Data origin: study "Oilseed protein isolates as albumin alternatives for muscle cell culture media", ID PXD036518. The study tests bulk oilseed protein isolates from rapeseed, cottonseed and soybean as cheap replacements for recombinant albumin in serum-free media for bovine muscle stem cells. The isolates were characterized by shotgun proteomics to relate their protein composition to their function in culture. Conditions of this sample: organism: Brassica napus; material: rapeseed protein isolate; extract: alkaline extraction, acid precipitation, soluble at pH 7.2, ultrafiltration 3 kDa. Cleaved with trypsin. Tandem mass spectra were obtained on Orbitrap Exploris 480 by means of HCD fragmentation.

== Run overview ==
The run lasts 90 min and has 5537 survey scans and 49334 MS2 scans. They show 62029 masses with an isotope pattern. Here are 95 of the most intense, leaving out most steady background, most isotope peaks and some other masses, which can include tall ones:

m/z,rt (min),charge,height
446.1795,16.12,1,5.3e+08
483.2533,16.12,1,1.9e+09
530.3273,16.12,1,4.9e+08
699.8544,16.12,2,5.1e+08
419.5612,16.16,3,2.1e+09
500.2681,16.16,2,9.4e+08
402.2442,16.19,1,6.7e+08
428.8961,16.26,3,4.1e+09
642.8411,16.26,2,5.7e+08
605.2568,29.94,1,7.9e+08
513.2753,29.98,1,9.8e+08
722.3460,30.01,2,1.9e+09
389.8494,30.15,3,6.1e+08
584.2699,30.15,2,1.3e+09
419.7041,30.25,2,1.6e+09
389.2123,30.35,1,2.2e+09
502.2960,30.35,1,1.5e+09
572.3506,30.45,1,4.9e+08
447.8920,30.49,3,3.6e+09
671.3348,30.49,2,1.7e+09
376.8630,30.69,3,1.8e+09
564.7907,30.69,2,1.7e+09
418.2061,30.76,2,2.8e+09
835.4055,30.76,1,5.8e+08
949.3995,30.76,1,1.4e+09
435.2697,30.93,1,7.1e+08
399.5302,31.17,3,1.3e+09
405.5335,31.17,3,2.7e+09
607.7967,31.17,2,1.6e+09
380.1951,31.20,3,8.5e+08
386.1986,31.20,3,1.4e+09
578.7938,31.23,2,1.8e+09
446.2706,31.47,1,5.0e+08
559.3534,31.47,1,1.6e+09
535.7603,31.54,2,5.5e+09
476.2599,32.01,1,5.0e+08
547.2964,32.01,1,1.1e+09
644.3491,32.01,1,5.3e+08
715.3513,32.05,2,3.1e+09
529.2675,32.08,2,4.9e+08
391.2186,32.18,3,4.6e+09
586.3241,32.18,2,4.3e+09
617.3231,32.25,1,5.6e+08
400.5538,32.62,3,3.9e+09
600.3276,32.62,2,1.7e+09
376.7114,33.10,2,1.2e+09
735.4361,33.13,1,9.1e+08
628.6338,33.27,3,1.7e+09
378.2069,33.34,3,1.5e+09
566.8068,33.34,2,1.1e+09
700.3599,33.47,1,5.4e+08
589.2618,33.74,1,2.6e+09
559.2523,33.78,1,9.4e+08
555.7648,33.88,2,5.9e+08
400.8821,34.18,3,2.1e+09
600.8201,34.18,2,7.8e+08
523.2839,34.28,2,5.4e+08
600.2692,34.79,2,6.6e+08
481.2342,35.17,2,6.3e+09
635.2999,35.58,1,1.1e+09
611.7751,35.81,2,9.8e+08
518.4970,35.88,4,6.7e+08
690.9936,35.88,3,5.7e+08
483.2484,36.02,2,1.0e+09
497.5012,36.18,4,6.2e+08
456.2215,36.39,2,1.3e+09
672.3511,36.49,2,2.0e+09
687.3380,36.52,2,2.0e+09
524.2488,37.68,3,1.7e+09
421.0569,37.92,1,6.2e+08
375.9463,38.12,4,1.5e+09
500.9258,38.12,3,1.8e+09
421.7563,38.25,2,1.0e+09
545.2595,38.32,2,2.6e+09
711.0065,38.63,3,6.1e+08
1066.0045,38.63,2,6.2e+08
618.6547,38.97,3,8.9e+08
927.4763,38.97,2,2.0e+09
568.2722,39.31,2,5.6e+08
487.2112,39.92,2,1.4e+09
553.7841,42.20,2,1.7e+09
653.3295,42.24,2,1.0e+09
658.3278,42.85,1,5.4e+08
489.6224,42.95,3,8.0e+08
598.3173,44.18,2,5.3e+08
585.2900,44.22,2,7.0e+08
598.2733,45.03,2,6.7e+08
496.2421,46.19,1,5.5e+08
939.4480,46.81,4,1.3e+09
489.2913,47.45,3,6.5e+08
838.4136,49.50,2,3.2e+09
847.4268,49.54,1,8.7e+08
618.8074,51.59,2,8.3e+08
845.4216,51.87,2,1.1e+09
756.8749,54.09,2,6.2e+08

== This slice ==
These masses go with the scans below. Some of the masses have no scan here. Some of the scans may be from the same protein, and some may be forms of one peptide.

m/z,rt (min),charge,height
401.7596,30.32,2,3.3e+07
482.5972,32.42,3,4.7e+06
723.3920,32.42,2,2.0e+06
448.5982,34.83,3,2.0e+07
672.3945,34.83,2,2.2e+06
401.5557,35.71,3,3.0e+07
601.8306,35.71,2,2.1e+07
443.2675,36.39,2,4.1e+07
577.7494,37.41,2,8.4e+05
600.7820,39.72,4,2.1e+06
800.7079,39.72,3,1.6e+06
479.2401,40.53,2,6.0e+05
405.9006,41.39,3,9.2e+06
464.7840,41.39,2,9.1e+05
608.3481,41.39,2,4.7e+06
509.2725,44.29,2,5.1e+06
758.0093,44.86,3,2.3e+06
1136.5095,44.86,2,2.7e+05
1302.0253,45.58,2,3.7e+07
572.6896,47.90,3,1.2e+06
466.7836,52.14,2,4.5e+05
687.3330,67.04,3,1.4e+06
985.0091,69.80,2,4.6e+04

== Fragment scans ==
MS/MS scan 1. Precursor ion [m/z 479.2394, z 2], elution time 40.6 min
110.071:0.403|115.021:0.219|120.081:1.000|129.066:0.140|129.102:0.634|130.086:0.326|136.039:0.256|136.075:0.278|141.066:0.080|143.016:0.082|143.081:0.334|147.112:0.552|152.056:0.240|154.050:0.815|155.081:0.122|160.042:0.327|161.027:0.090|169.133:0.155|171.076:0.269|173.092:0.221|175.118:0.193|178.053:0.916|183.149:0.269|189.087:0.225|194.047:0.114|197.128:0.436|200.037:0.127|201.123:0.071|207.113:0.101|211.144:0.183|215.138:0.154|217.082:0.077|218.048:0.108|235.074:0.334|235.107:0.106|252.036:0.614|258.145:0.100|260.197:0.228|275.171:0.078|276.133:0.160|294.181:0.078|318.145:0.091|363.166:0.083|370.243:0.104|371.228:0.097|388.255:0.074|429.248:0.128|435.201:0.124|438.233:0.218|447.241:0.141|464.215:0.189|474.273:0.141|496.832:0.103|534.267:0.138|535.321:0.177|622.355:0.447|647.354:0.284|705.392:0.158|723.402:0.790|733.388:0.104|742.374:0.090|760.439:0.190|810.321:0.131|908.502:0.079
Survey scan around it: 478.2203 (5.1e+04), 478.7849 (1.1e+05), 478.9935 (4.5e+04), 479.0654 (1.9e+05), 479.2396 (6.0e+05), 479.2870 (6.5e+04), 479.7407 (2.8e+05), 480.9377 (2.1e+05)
Possible sequences:
1) SM[+15.9949]TSFQIK (99%)
Fragment assignments: 120.081 (imm. F) | 129.102 (y1-18) | 130.086 (y1-17) | 147.112 (y1) | 171.076 (b2-64) | 235.074 (b2) | 260.197 (y2) | 363.166 (int(SFQ)) | 370.243 (y3-18) | 371.228 (y3-17) | 388.255 (y3) | 447.241 (prec-64^2+) | 464.215 (int(TSFQ)) | 535.321 (y4) | 622.355 (y5) | 705.392 (y6-18) | 723.402 (y6)

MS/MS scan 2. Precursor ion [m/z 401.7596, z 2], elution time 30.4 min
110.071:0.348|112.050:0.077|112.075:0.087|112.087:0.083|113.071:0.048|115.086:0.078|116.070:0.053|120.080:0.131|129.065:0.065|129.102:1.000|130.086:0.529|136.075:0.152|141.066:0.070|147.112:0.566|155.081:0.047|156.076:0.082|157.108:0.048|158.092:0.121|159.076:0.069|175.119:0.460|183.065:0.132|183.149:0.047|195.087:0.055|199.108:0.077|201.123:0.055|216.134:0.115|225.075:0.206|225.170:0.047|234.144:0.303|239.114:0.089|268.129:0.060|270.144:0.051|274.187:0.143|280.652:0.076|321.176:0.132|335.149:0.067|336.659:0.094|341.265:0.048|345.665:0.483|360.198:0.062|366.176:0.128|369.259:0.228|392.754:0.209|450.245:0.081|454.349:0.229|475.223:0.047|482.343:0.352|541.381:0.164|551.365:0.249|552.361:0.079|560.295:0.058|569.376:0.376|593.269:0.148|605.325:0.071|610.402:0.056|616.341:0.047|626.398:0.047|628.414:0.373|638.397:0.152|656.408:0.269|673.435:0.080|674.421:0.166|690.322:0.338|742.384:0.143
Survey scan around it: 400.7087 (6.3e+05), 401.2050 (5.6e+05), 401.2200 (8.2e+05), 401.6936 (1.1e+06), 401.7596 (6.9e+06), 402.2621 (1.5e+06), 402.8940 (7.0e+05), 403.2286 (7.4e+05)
Possible sequences:
1) RLVLSSK (95%)
Fragment assignments: 112.087 (imm. R-17) | 129.102 (y1-18) | 130.086 (y1-17) | 147.112 (y1) | 216.134 (y2-18) | 234.144 (y2) | 321.176 (y3) | 341.265 (a3) | 369.259 (b3) | 392.754 (prec-18^2+) | 454.349 (a4) | 482.343 (b4) | 541.381 (a5) | 551.365 (b5-18) | 569.376 (b5) | 628.414 (a6) | 638.397 (b6-18) | 656.408 (b6)

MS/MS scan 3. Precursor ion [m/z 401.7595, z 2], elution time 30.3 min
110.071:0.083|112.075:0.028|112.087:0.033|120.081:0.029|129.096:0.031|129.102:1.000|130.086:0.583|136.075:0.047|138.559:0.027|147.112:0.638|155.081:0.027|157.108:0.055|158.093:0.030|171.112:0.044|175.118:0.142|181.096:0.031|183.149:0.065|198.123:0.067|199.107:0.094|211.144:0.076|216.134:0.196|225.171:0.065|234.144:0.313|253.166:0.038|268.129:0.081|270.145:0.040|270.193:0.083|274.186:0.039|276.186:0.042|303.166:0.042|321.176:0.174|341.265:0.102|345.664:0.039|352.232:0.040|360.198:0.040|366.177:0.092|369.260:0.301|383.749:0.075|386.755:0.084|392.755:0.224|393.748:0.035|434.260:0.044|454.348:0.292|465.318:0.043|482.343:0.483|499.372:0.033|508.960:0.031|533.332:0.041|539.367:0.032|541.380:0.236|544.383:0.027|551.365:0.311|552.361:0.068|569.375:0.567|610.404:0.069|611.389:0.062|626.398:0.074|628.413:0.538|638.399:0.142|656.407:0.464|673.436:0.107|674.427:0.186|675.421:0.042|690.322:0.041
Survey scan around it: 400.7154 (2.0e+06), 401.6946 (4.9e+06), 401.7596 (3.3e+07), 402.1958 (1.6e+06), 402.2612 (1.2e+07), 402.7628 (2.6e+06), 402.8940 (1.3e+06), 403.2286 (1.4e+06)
Same precursor as scan 2 and at about the same time. Shared peaks include scan 2's b3, b4, b5, b6, y1, y2 and y3.
Possible sequences:
1) RLVLSSK (99%)
Fragment assignments: 112.087 (imm. R-17) | 129.102 (y1-18) | 130.086 (y1-17) | 147.112 (y1) | 216.134 (y2-18) | 234.144 (y2) | 253.166 (b2-17) | 270.193 (b2) | 276.186 (b5-18^2+) | 303.166 (y3-18) | 321.176 (y3) | 341.265 (a3) | 352.232 (b3-17) | 369.260 (b3) | 392.755 (prec-18^2+) | 434.260 (y4) | 454.348 (a4) | 465.318 (b4-17) | 482.343 (b4) | 533.332 (y5) | 541.380 (a5) | 551.365 (b5-18) | 569.375 (b5) | 628.413 (a6) | 638.399 (b6-18) | 656.407 (b6)

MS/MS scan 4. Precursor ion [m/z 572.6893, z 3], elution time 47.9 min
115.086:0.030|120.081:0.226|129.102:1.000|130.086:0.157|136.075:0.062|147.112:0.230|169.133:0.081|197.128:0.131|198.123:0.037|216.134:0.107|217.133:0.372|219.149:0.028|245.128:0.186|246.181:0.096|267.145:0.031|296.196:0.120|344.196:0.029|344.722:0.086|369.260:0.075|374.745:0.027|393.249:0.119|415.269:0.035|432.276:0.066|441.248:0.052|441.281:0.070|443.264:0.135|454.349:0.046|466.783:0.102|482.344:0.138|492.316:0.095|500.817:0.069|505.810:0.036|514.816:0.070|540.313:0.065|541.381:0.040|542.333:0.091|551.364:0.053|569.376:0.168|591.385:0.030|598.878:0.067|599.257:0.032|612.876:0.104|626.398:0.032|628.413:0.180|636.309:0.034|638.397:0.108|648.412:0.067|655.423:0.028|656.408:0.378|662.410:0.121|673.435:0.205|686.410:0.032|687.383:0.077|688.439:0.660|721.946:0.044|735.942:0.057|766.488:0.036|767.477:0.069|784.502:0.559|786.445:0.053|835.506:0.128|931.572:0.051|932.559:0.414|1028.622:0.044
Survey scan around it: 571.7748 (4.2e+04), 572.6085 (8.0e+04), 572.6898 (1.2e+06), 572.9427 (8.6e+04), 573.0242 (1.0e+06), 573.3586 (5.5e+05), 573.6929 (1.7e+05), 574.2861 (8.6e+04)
Against scan 2, the neutral mass is about 913.54 Da heavier. Recurring here: scan 2's b3, b4, b5, b6 and y1.
Possible sequences:
1) RLVLSSKPFPVVFVK (99%)
Fragment assignments: 120.081 (imm. F) | 129.102 (y1-18) | 130.086 (y1-17) | 147.112 (y1) | 197.128 (y3^2+) | 198.123 (int(SK-18)) | 216.134 (int(SK)) | 217.133 (int(PF-28)) | 245.128 (int(PF)) | 246.181 (y2) | 296.196 (y5^2+) | 344.196 (int(FPV)) | 344.722 (y6^2+) | 369.260 (b3) | 393.249 (y3) | 432.276 (b8-18^2+) | 441.248 (int(PFPV)) | 441.281 (b8^2+) | 443.264 (int(FPVV)) | 454.349 (a4) | 466.783 (y8^2+) | 482.344 (b4) | 492.316 (y4) | 505.810 (b9-18^2+) | 514.816 (b9^2+) | 541.381 (a5) | 542.333 (int(PVVFV)) | 551.364 (b5-18) | 569.376 (b5) | 591.385 (y5) | 612.876 (b11^2+) | 628.413 (a6) | 638.397 (b6-18) | 656.408 (b6) | 662.410 (b12^2+) | 687.383 (int(PFPVVF)) | 688.439 (y6) | 735.942 (b13^2+) | 766.488 (b7-18) | 767.477 (b7-17) | 784.502 (b7) | 835.506 (y7) | 932.559 (y8) | 1028.622 (b9)

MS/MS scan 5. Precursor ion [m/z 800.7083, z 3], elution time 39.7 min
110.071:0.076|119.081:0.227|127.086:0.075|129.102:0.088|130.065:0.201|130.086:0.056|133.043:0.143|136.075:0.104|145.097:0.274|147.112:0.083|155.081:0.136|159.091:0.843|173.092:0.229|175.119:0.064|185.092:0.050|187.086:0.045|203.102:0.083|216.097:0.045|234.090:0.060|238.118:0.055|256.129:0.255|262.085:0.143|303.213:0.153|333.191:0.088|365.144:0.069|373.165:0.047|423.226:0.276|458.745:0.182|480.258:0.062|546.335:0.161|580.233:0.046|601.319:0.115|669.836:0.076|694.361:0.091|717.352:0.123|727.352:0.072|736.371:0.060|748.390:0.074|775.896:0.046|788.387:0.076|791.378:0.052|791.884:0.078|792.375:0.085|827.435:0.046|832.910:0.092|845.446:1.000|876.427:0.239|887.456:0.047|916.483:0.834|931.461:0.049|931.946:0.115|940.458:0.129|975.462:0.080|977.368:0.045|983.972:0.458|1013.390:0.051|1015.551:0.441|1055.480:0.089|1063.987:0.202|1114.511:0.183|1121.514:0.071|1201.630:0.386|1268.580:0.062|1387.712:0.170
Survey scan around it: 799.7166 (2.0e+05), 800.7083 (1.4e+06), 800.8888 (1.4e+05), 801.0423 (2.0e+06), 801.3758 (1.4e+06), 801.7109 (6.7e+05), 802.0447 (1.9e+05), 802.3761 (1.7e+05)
Possible sequences:
1) ATTC[+57.0215]SQSNYWWVAPSDKDRK (99%)
Fragment assignments: 129.102 (y1-18) | 130.086 (y1-17) | 133.043 (imm. C(cam)) | 136.075 (imm. Y) | 145.097 (a2) | 147.112 (y1) | 155.081 (b2-18) | 159.091 (imm. W) | 173.092 (b2) | 185.092 (int(PS)) | 203.102 (int(TT)) | 216.097 (int(SQ)) | 234.090 (int(TC[+57.0215]-28)) | 256.129 (b3-18) | 262.085 (int(TC[+57.0215])) | 303.213 (y2) | 365.144 (int(SNY)) | 373.165 (int(WW)) | 423.226 (y7^2+) | 458.745 (y8^2+) | 546.335 (y4) | 601.319 (y10^2+) | 694.361 (y11^2+) | 748.390 (y6) | 775.896 (y12^2+) | 827.435 (y7-18) | 832.910 (y13^2+) | 845.446 (y7) | 876.427 (y14^2+) | 916.483 (y8) | 931.946 (y15-17^2+) | 940.458 (y15^2+) | 975.462 (y16-17^2+) | 983.972 (y16^2+) | 1013.390 (b9) | 1015.551 (y9) | 1055.480 (y17-17^2+) | 1063.987 (y17^2+) | 1114.511 (y18^2+) | 1201.630 (y10) | 1387.712 (y11)

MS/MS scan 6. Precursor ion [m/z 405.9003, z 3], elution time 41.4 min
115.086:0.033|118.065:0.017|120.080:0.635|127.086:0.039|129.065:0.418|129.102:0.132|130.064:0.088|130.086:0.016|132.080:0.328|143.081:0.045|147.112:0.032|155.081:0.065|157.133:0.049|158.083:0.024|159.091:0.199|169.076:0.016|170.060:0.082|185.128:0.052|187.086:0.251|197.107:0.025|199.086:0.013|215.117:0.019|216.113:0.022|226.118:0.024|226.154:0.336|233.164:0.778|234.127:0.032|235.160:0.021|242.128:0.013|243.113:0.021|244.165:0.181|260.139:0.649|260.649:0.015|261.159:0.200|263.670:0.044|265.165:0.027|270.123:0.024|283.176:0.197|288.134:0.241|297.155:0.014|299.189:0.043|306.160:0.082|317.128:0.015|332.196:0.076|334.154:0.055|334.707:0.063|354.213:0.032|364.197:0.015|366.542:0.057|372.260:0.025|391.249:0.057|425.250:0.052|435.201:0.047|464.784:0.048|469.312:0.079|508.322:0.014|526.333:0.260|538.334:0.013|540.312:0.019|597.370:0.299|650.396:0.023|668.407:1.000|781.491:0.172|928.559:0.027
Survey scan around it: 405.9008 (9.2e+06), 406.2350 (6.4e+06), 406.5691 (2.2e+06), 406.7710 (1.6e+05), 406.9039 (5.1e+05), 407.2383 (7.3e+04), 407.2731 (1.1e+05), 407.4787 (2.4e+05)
Possible sequences:
1) TWFIAAGPKPK (99%)
Fragment assignments: 115.086 (int(AA-28)) | 120.080 (imm. F) | 127.086 (int(GP-28)) | 129.065 (int(AG)) | 129.102 (y1-18) | 130.086 (y1-17) | 143.081 (int(AA)) | 147.112 (y1) | 155.081 (int(GP)) | 157.133 (int(IA-28)) | 159.091 (imm. W) | 185.128 (int(IA)) | 226.118 (int(AGP)) | 226.154 (y2-18) | 233.164 (int(FI-28)) | 235.160 (y4^2+) | 244.165 (y2) | 260.139 (a2) | 261.159 (int(FI)) | 263.670 (y5^2+) | 270.123 (b2-18) | 283.176 (int(GPK)) | 288.134 (b2) | 297.155 (int(AAGP)) | 299.189 (y6^2+) | 306.160 (int(WF-28)) | 332.196 (int(FIA)) | 334.154 (int(WF)) | 334.707 (y7^2+) | 354.213 (int(AGPK)) | 372.260 (y3) | 391.249 (y8^2+) | 435.201 (b3) | 464.784 (y9^2+) | 469.312 (y4) | 526.333 (y5) | 597.370 (y6) | 668.407 (y7) | 781.491 (y8) | 928.559 (y9)

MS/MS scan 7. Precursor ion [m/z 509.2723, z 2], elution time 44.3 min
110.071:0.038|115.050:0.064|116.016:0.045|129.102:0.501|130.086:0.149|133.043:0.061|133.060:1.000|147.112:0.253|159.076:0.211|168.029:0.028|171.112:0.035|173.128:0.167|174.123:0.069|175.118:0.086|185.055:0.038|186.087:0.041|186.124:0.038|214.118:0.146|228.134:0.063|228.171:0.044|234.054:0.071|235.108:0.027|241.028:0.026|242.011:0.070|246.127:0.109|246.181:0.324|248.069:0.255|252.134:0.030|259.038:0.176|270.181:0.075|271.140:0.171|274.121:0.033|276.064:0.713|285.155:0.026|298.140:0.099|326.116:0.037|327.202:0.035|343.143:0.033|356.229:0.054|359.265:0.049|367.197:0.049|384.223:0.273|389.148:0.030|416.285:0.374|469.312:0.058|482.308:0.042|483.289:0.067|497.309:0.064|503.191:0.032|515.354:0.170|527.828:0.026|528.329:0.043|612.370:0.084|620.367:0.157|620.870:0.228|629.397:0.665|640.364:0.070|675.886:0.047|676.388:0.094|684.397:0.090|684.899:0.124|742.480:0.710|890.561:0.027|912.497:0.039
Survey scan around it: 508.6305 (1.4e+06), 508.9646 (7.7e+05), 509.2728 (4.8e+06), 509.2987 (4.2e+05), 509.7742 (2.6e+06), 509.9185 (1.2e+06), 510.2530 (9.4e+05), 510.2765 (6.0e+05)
Possible sequences:
1) DC[+57.0215]INVGIVK (99%)
Fragment assignments: 129.102 (y1-18) | 130.086 (y1-17) | 133.043 (imm. C(cam)) | 147.112 (y1) | 171.112 (int(GI)) | 186.124 (int(NV-28)) | 214.118 (int(NV)) | 228.134 (int(IN)) | 228.171 (y2-18) | 246.127 (int(C[+57.0215]I-28)) | 246.181 (y2) | 248.069 (a2) | 270.181 (int(VGI)) | 271.140 (int(NVG)) | 274.121 (int(C[+57.0215]I)) | 276.064 (b2) | 327.202 (int(INV)) | 359.265 (y3) | 384.223 (int(INVG)) | 389.148 (b3) | 416.285 (y4) | 503.191 (b4) | 515.354 (y5) | 612.370 (y6-17) | 629.397 (y6) | 742.480 (y7)

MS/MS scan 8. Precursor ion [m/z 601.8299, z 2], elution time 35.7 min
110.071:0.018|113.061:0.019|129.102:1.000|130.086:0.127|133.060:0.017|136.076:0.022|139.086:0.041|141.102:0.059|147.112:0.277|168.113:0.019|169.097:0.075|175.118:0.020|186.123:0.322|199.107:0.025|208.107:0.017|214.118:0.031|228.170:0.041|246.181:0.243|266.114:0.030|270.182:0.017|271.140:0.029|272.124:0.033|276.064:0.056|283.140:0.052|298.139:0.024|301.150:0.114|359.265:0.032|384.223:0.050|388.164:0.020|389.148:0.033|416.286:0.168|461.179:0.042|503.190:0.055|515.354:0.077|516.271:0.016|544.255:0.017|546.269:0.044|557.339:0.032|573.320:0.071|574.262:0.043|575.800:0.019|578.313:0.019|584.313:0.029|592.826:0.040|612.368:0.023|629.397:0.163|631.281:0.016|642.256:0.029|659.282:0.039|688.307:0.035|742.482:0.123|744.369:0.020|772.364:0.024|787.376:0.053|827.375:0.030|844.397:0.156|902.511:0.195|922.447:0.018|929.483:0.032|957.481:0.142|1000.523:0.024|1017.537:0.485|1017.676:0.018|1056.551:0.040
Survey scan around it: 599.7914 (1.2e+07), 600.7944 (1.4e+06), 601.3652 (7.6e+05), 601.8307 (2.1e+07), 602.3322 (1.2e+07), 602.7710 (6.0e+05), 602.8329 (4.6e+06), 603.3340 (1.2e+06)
Relative to scan 7, the neutral mass is about 185.12 Da heavier. Recurring here: that scan's y1, y2, y3, y4, y5, y6 and y7. Shifted by that mass: that scan's b2 to 461.179 (b4 here), b3 to 574.262 (b5 here), b4 to 688.307 (b6 here).
Possible sequences:
1) GKDC[+57.0215]INVGIVK (99%)
Fragment assignments: 129.102 (y1-18) | 130.086 (y1-17) | 147.112 (y1) | 168.113 (b2-18) | 169.097 (b2-17) | 186.123 (b2) | 214.118 (int(NV)) | 228.170 (y2-18) | 246.181 (y2) | 270.182 (int(VGI)) | 271.140 (int(NVG)) | 276.064 (int(DC[+57.0215])) | 283.140 (b3-18) | 301.150 (b3) | 359.265 (y3) | 384.223 (int(INVG)) | 388.164 (int(C[+57.0215]IN)) | 389.148 (int(DC[+57.0215]I)) | 416.286 (y4) | 461.179 (b4) | 503.190 (int(DC[+57.0215]IN)) | 515.354 (y5) | 546.269 (a5) | 573.320 (y10^2+) | 574.262 (b5) | 592.826 (prec-18^2+) | 612.368 (y6-17) | 629.397 (y6) | 688.307 (b6) | 742.482 (y7) | 787.376 (b7) | 827.375 (b8-17) | 844.397 (b8) | 902.511 (y8) | 929.483 (a9) | 957.481 (b9) | 1017.537 (y9) | 1056.551 (b10)

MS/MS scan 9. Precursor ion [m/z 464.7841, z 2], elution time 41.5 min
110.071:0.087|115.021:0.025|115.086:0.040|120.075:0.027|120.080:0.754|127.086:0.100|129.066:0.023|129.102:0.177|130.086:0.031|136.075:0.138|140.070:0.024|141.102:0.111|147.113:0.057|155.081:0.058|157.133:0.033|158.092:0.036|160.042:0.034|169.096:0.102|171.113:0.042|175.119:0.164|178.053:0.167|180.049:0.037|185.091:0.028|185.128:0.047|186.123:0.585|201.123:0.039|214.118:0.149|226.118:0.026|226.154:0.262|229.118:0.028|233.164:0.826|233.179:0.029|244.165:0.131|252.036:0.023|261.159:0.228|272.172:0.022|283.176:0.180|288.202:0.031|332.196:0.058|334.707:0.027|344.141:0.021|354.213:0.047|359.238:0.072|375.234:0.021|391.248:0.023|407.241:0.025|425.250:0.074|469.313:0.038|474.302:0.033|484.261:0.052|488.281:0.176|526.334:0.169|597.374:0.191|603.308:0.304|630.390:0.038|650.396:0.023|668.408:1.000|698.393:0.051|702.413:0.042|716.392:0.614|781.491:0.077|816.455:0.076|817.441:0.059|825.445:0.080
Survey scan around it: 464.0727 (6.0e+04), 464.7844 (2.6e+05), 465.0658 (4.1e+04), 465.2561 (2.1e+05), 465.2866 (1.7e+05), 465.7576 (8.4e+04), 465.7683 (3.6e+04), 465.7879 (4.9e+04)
Relative to scan 6, the neutral mass is about 287.13 Da lighter. The two peak together, so the shorter may have broken off the longer in the ion source. Shared peaks include that scan's y2, y4, y5, y6, y7, y7^2+, y8 and y8^2+.
Possible sequences:
1) FIAAGPKPK (99%)
Fragment assignments: 120.080 (imm. F) | 127.086 (int(GP-28)) | 129.066 (int(AG)) | 129.102 (y1-18) | 130.086 (y1-17) | 147.113 (y1) | 155.081 (int(GP)) | 157.133 (int(IA-28)) | 185.128 (int(IA)) | 226.118 (int(AGP)) | 226.154 (y2-18) | 233.164 (a2) | 244.165 (y2) | 261.159 (b2) | 283.176 (int(GPK)) | 332.196 (b3) | 334.707 (y7^2+) | 354.213 (int(AGPK)) | 391.248 (y8^2+) | 469.313 (y4) | 526.334 (y5) | 597.374 (y6) | 668.408 (y7) | 781.491 (y8)

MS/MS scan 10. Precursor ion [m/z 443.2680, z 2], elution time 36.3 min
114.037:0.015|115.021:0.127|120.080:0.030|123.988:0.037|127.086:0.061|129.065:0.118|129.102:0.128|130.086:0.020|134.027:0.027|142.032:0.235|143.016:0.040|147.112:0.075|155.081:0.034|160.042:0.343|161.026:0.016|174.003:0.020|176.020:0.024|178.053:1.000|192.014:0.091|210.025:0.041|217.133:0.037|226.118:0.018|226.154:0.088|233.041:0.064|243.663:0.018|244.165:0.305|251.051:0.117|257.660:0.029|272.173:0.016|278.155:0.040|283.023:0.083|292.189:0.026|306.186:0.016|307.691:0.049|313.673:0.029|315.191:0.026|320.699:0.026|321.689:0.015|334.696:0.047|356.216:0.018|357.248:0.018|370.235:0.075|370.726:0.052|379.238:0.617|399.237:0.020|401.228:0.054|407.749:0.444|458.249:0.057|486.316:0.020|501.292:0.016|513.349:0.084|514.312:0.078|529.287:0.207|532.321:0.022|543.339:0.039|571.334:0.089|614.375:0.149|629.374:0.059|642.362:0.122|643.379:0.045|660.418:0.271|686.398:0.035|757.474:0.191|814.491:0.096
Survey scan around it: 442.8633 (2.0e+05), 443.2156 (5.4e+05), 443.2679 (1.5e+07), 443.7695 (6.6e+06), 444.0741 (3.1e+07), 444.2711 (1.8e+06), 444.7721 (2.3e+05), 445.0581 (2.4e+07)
Possible sequences:
1) GAPRFIPK (80%)
Fragment assignments: 120.080 (imm. F) | 129.065 (b2) | 129.102 (y1-18) | 130.086 (y1-17) | 147.112 (y1) | 226.118 (b3) | 226.154 (y2-18) | 244.165 (y2) | 321.689 (b6^2+) | 357.248 (y3) | 370.726 (y6-17^2+) | 379.238 (y6^2+) | 401.228 (int(PRF)) | 501.292 (a5) | 514.312 (int(PRFI)) | 529.287 (b5) | 660.418 (y5) | 757.474 (y6)

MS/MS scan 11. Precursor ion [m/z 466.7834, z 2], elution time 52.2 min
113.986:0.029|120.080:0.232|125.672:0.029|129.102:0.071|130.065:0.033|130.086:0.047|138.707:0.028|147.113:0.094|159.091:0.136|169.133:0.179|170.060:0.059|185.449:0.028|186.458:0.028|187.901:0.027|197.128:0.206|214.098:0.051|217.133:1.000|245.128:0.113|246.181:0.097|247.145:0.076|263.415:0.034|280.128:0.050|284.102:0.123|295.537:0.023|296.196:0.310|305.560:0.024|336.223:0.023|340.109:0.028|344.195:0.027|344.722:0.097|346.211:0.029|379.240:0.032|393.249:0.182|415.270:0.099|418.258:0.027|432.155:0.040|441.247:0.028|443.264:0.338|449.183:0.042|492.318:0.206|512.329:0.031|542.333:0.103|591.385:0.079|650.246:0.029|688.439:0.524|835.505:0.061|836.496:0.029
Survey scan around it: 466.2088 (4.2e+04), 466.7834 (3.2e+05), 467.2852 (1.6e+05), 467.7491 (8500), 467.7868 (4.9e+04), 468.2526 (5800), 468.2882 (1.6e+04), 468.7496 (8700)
Relative to scan 4, the neutral mass is about 783.49 Da lighter. The peaks in common include scan 4's y2, y3, y4, y5, y5^2+, y6, y6^2+ and y7. Moved by the same mass: that scan's b9 to 245.128 (b2 here).
Possible sequences:
1) PFPVVFVK (99%)
Fragment assignments: 120.080 (imm. F) | 129.102 (y1-18) | 130.086 (y1-17) | 147.113 (y1) | 169.133 (int(PV-28)) | 197.128 (int(PV)) | 217.133 (a2) | 245.128 (b2) | 246.181 (y2) | 247.145 (int(VF)) | 296.196 (y5^2+) | 344.195 (int(FPV)) | 344.722 (y6^2+) | 346.211 (int(VVF)) | 393.249 (y3) | 418.258 (y7^2+) | 441.247 (b4) | 443.264 (int(FPVV)) | 492.318 (y4) | 542.333 (int(PVVFV)) | 591.385 (y5) | 688.439 (y6) | 835.505 (y7)

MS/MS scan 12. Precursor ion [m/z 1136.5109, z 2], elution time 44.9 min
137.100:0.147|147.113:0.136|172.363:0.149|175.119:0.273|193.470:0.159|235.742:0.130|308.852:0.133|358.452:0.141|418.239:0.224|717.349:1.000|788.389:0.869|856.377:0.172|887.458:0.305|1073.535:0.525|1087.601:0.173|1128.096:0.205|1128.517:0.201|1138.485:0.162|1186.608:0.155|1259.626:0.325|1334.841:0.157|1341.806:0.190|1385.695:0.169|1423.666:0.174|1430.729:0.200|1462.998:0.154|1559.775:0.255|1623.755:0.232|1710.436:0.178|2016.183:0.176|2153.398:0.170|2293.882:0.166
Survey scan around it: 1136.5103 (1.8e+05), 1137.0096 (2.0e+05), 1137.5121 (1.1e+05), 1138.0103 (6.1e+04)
Against scan 5, this peptide measures about 128.10 Da lighter. Moved by the same mass: scan 5's y2 to 175.119 (y1 here), y4 to 418.239 (y3 here), y7 to 717.349 (y6 here), y8 to 788.389 (y7 here), y9 to 887.458 (y8 here).
Possible sequences:
1) ATTC[+57.0215]SQSNYWWVAPSDKDR (90%)
Fragment assignments: 175.119 (y1) | 418.239 (y3) | 717.349 (y6) | 788.389 (y7) | 887.458 (y8) | 1073.535 (y9) | 1259.626 (y10) | 1623.755 (y13)

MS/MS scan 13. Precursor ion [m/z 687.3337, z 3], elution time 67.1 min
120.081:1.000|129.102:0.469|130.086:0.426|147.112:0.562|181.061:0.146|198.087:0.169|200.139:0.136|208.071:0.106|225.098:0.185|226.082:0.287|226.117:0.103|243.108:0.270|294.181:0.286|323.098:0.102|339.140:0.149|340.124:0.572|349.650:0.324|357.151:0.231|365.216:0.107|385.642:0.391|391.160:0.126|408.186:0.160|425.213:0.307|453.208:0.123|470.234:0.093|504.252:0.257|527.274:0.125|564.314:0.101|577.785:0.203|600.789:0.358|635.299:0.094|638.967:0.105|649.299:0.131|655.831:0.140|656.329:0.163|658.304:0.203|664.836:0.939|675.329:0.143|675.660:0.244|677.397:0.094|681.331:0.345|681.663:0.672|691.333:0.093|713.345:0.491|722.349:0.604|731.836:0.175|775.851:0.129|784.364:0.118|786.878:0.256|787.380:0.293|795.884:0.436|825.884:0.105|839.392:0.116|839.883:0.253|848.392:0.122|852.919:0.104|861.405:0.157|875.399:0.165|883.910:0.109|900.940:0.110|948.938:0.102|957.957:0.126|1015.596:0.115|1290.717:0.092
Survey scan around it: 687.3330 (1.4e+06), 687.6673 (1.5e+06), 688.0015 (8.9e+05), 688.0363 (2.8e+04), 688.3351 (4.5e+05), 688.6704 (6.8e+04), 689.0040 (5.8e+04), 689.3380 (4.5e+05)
Possible sequences:
1) AGNNTNSGKYKSLSWSM[+15.9949]AK (80%)
Fragment assignments: 129.102 (y1-18) | 130.086 (y1-17) | 147.112 (y1) | 200.139 (y2-18) | 225.098 (b3-18) | 226.082 (b3-17) | 243.108 (b3) | 339.140 (b4-18) | 340.124 (b4-17) | 357.151 (b4) | 527.274 (y9^2+) | 681.331 (prec-18^3+) | 681.663 (prec-17^3+) | 795.884 (b15-18^2+) | 957.957 (y17-17^2+)

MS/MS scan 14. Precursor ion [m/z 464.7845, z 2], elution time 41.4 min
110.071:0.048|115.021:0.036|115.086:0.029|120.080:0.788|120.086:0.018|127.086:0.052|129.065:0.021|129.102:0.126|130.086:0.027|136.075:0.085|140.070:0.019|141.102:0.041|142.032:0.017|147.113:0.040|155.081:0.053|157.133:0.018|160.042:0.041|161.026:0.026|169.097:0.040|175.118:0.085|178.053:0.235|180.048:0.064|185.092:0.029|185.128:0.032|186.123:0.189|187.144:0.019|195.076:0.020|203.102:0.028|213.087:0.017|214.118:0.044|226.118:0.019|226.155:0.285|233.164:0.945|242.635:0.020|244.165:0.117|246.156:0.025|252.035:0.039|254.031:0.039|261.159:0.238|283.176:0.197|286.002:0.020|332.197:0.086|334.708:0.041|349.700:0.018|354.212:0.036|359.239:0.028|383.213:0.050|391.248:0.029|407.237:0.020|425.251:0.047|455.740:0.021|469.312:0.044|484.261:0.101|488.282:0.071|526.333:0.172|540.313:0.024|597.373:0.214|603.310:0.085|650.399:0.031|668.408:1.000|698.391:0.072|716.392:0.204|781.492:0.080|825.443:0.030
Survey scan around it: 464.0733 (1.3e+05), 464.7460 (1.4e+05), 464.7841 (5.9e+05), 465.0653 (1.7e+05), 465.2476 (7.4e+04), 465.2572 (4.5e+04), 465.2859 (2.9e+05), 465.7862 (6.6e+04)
The same precursor as scan 9 and at about the same time. Recurring here: that scan's y2, y4, y5, y6, y7, y7^2+, y8 and y8^2+.
Possible sequences:
1) FIAAGPKPK (99%)
Fragment assignments: 120.080 (imm. F) | 127.086 (int(GP-28)) | 129.065 (int(AG)) | 129.102 (y1-18) | 130.086 (y1-17) | 147.113 (y1) | 155.081 (int(GP)) | 157.133 (int(IA-28)) | 185.128 (int(IA)) | 226.118 (int(AGP)) | 226.155 (y2-18) | 233.164 (a2) | 244.165 (y2) | 261.159 (b2) | 283.176 (int(GPK)) | 332.197 (b3) | 334.708 (y7^2+) | 354.212 (int(AGPK)) | 391.248 (y8^2+) | 469.312 (y4) | 526.333 (y5) | 597.373 (y6) | 668.408 (y7) | 781.492 (y8)

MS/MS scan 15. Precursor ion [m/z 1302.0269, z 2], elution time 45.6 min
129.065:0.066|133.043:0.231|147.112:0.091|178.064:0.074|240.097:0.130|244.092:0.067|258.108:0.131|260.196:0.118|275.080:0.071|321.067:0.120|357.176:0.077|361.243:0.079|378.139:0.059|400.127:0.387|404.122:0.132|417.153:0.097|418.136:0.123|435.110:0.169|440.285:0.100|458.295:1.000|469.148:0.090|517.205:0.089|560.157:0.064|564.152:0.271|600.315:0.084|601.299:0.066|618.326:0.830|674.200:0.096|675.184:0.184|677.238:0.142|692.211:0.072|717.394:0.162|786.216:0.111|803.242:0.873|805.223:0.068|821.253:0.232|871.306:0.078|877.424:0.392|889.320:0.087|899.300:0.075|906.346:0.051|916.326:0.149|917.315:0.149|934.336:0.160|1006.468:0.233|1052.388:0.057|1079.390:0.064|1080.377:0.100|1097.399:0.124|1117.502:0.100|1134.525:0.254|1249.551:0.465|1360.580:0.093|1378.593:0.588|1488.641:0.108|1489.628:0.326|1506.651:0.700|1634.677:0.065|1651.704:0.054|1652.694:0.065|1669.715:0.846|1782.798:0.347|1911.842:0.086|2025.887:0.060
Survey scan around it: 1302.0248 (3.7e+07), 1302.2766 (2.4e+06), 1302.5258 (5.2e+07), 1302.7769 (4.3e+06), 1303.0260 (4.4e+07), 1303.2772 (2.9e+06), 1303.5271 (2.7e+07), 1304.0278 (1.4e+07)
Possible sequences:
1) EQC[+57.0215]C[+57.0215]NELYQEDQEC[+57.0215]VC[+57.0215]PTLK (75%)
Fragment assignments: 133.043 (imm. C(cam)) | 147.112 (y1) | 240.097 (b2-18) | 244.092 (int(NE)) | 258.108 (b2) | 260.196 (y2) | 275.080 (int(C[+57.0215]N)) | 321.067 (int(C[+57.0215]C[+57.0215])) | 357.176 (int(NEL)) | 361.243 (y3) | 400.127 (b3-18) | 404.122 (int(C[+57.0215]NE)) | 418.136 (b3) | 435.110 (int(C[+57.0215]C[+57.0215]N)) | 440.285 (y4-18) | 458.295 (y4) | 517.205 (int(C[+57.0215]NEL)) | 560.157 (b4-18) | 564.152 (int(C[+57.0215]C[+57.0215]NE)) | 600.315 (y5-18) | 601.299 (y5-17) | 618.326 (y5) | 674.200 (b5-18) | 675.184 (b5-17) | 692.211 (b5) | 717.394 (y6) | 803.242 (b6-18) | 821.253 (b6) | 877.424 (y7) | 906.346 (a7) | 916.326 (b7-18) | 917.315 (b7-17) | 934.336 (b7) | 1006.468 (y8) | 1079.390 (b8-18) | 1080.377 (b8-17) | 1097.399 (b8) | 1117.502 (y9-17) | 1134.525 (y9) | 1249.551 (y10) | 1360.580 (y11-18) | 1378.593 (y11) | 1488.641 (y12-18) | 1489.628 (y12-17) | 1506.651 (y12) | 1651.704 (y13-18) | 1652.694 (y13-17) | 1669.715 (y13) | 1782.798 (y14) | 1911.842 (y15) | 2025.887 (y16)

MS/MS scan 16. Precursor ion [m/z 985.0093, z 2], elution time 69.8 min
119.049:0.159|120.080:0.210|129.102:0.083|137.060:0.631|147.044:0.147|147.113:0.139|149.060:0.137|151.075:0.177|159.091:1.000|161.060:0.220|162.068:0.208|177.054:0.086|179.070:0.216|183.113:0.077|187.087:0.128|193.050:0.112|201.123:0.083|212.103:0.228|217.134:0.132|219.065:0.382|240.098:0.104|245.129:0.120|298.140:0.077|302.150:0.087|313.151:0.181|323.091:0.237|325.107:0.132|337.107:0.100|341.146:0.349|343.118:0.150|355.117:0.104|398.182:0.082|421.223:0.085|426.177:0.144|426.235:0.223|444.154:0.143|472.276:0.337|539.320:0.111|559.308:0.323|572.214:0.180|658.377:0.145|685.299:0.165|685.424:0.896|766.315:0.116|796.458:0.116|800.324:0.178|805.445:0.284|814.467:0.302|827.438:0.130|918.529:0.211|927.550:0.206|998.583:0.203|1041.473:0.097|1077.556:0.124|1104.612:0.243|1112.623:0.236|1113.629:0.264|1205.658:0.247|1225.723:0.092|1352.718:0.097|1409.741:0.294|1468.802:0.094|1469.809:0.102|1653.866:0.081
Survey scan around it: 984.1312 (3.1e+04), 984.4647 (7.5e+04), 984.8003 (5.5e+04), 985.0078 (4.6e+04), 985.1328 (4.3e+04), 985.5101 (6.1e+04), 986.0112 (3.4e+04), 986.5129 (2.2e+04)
Possible sequences:
1) VTDPFGFTWIFVSPVEK (99%)
Fragment assignments: 120.080 (imm. F) | 129.102 (y1-18) | 147.113 (y1) | 159.091 (imm. W) | 183.113 (b2-18) | 201.123 (b2) | 298.140 (b3-18) | 302.150 (int(PFG)) | 472.276 (y4) | 559.308 (y5) | 658.377 (y6) | 805.445 (y7) | 827.438 (y14^2+) | 918.529 (y8) | 1104.612 (y9) | 1205.658 (y10) | 1352.718 (y11) | 1409.741 (y12) | 1653.866 (y14)

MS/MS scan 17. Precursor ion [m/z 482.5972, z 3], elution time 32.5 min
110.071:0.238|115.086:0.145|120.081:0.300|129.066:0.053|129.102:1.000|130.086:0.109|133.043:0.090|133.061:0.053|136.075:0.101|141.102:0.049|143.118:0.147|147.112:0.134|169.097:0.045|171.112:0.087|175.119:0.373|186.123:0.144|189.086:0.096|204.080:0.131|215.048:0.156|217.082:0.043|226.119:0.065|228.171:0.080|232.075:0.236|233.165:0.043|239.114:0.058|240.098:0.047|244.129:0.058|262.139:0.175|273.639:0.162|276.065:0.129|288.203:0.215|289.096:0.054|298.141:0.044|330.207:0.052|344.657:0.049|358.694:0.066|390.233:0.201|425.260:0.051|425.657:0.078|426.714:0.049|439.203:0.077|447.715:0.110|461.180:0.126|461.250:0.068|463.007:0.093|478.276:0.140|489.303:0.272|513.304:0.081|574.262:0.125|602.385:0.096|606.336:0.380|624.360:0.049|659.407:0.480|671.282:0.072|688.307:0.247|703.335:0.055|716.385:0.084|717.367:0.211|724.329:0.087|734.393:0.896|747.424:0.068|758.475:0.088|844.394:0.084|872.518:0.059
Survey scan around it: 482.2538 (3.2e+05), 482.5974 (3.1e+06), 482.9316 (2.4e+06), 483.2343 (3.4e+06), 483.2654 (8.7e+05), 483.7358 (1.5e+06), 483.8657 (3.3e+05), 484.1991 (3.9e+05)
Against scan 8, the neutral mass is about 243.12 Da heavier. Shared peaks include that scan's b2, b4, b5, b6, b8 and y1. Shifted by that mass: scan 8's y2 to 489.303 (y4 here), y3 to 602.385 (y5 here), y4 to 659.407 (y6 here), y5 to 758.475 (y7 here), y6 to 872.518 (y8 here).
Possible sequences:
1) GKDC[+57.0215]INVGIVKDK (99%)
Fragment assignments: 129.102 (y1-18) | 130.086 (y1-17) | 133.043 (imm. C(cam)) | 147.112 (y1) | 169.097 (b2-17) | 186.123 (b2) | 244.129 (y2-18) | 262.139 (y2) | 330.207 (y6^2+) | 344.657 (b6^2+) | 390.233 (y3) | 461.180 (b4) | 489.303 (y4) | 574.262 (b5) | 602.385 (y5) | 659.407 (y6) | 671.282 (b6-17) | 688.307 (b6) | 758.475 (y7) | 844.394 (b8) | 872.518 (y8)

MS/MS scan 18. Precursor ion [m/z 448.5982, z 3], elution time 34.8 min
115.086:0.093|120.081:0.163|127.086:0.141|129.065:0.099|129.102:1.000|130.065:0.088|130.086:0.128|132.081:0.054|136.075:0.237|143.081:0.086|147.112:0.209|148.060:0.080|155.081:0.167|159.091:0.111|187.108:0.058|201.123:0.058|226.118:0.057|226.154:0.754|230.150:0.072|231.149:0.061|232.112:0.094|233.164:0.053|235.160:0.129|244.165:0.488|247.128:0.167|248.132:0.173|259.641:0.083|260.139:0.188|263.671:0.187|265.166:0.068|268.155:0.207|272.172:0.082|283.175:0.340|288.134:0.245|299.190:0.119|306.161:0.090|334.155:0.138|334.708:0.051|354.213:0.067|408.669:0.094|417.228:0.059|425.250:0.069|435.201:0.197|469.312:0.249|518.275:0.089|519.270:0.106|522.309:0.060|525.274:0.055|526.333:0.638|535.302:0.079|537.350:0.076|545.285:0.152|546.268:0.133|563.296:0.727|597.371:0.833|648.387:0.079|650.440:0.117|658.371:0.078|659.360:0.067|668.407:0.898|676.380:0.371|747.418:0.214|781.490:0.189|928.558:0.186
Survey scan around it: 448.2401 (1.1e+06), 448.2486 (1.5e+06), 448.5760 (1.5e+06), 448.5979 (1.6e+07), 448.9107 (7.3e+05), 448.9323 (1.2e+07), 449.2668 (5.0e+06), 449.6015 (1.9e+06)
Relative to scan 6, the neutral mass is about 128.09 Da heavier. Shared peaks include that scan's y5, y5^2+, y6, y6^2+, y7, y7^2+, y8 and y9. Moved by the same mass: scan 6's b3 to 563.296 (b4 here).
Possible sequences:
1) KTWFIAAGPKPK (99%)
Fragment assignments: 115.086 (int(AA-28)) | 120.081 (imm. F) | 127.086 (int(GP-28)) | 129.065 (int(AG)) | 129.102 (y1-18) | 130.086 (y1-17) | 143.081 (int(AA)) | 147.112 (y1) | 155.081 (int(GP)) | 159.091 (imm. W) | 226.118 (int(AGP)) | 226.154 (y2-18) | 230.150 (b2) | 235.160 (y4^2+) | 244.165 (y2) | 260.139 (int(TW-28)) | 263.671 (y5^2+) | 283.175 (int(GPK)) | 288.134 (int(TW)) | 299.190 (y6^2+) | 306.161 (int(WF-28)) | 334.155 (int(WF)) | 334.708 (y7^2+) | 354.213 (int(AGPK)) | 435.201 (int(TWF)) | 469.312 (y4) | 518.275 (int(WFIA)) | 526.333 (y5) | 535.302 (a4) | 545.285 (b4-18) | 546.268 (b4-17) | 563.296 (b4) | 597.371 (y6) | 648.387 (a5) | 658.371 (b5-18) | 659.360 (b5-17) | 668.407 (y7) | 676.380 (b5) | 747.418 (b6) | 781.490 (y8) | 928.558 (y9)

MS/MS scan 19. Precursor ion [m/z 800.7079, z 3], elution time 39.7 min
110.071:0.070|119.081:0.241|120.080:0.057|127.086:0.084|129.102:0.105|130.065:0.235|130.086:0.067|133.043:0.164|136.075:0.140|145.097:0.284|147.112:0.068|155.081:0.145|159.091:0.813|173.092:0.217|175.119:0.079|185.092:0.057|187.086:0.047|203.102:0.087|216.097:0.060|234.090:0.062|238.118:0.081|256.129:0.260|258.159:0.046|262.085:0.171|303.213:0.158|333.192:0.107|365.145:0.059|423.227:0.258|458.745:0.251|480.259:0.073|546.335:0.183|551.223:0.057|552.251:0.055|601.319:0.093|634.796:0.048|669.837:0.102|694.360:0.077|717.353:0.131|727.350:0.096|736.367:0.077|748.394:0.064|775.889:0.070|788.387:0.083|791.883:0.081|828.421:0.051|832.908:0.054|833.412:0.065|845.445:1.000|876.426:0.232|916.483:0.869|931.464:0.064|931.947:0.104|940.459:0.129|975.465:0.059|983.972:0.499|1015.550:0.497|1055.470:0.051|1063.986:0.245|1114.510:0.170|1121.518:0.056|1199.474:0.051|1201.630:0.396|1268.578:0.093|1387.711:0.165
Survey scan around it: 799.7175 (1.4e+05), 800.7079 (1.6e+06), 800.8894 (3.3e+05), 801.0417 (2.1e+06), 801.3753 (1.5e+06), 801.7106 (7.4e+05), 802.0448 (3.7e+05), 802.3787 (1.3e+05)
The same precursor as scan 5 and at about the same time. Shared peaks include scan 5's y11^2+, y12^2+, y13^2+, y14^2+, y15^2+, y16^2+, y17^2+ and y18^2+.
Possible sequences:
1) ATTC[+57.0215]SQSNYWWVAPSDKDRK (99%)
Fragment assignments: 129.102 (y1-18) | 130.086 (y1-17) | 133.043 (imm. C(cam)) | 136.075 (imm. Y) | 145.097 (a2) | 147.112 (y1) | 155.081 (b2-18) | 159.091 (imm. W) | 173.092 (b2) | 185.092 (int(PS)) | 203.102 (int(TT)) | 216.097 (int(SQ)) | 234.090 (int(TC[+57.0215]-28)) | 256.129 (b3-18) | 262.085 (int(TC[+57.0215])) | 303.213 (y2) | 365.145 (int(SNY)) | 423.227 (y7^2+) | 458.745 (y8^2+) | 546.335 (y4) | 551.223 (int(SNYW)) | 601.319 (y10^2+) | 694.360 (y11^2+) | 748.394 (y6) | 775.889 (y12^2+) | 828.421 (y7-17) | 832.908 (y13^2+) | 833.412 (y13^2+ iso1) | 845.445 (y7) | 876.426 (y14^2+) | 916.483 (y8) | 931.947 (y15-17^2+) | 940.459 (y15^2+) | 975.465 (y16-17^2+) | 983.972 (y16^2+) | 1015.550 (y9) | 1055.470 (y17-17^2+) | 1063.986 (y17^2+) | 1114.510 (y18^2+) | 1199.474 (b10) | 1201.630 (y10) | 1387.711 (y11)

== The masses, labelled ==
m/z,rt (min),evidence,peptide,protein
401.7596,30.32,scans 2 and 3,RLVLSSK,hypothetical protein (A0A816NWJ7)
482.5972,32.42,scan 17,GKDC[+57.0215]INVGIVKDK,hypothetical protein (A0A816NWJ7)
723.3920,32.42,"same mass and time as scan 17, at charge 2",GKDC[+57.0215]INVGIVKDK,hypothetical protein (A0A816NWJ7)
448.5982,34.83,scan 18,KTWFIAAGPKPK,hypothetical protein (A0A816NWJ7)
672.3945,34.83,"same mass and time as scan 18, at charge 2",KTWFIAAGPKPK,hypothetical protein (A0A816NWJ7)
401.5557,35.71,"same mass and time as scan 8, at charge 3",GKDC[+57.0215]INVGIVK,hypothetical protein (A0A816NWJ7)
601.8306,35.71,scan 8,GKDC[+57.0215]INVGIVK,hypothetical protein (A0A816NWJ7)
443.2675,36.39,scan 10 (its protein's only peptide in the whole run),GAPRFIPK (uncertain),"Agenet domain-containing protein (A0ABQ8A9C9), if the peptide is right (rests on one peptide)"
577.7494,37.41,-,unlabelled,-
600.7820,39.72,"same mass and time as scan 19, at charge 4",ATTC[+57.0215]SQSNYWWVAPSDKDRK,hypothetical protein (A0A816NWJ7)
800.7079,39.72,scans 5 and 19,ATTC[+57.0215]SQSNYWWVAPSDKDRK,hypothetical protein (A0A816NWJ7)
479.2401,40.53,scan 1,SM[+15.9949]TSFQIK,hypothetical protein (A0A816NWJ7)
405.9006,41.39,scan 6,TWFIAAGPKPK,hypothetical protein (A0A816NWJ7)
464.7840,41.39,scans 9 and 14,FIAAGPKPK,hypothetical protein (A0A816NWJ7)
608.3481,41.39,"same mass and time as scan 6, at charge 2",TWFIAAGPKPK,hypothetical protein (A0A816NWJ7)
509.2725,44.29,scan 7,DC[+57.0215]INVGIVK,hypothetical protein (A0A816NWJ7)
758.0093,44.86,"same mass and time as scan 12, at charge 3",ATTC[+57.0215]SQSNYWWVAPSDKDR,hypothetical protein (A0A816NWJ7)
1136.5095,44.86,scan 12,ATTC[+57.0215]SQSNYWWVAPSDKDR,hypothetical protein (A0A816NWJ7)
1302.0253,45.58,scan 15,EQC[+57.0215]C[+57.0215]NELYQEDQEC[+57.0215]VC[+57.0215]PTLK (uncertain),-
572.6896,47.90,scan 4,RLVLSSKPFPVVFVK,hypothetical protein (A0A816NWJ7)
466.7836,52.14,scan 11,PFPVVFVK,hypothetical protein (A0A816NWJ7)
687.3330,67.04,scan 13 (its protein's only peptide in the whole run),AGNNTNSGKYKSLSWSM[+15.9949]AK (uncertain),"R3H domain-containing protein (I1K6E5), if the peptide is right (rests on one peptide)"
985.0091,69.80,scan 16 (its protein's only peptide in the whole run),VTDPFGFTWIFVSPVEK,hypothetical protein (A0A816MVL3) (rests on one peptide)

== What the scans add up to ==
- Scans 1, 2, 3, 4, 5, 6, 7, 8, 9, 11, 12, 14, 17, 18 and 19: 12 peptides of hypothetical protein (DARMORV10_A09P17870.1, A0A816NWJ7). These scans cover residues 104-134, 144-151, 168-180 and 185-199 of its 201 residues.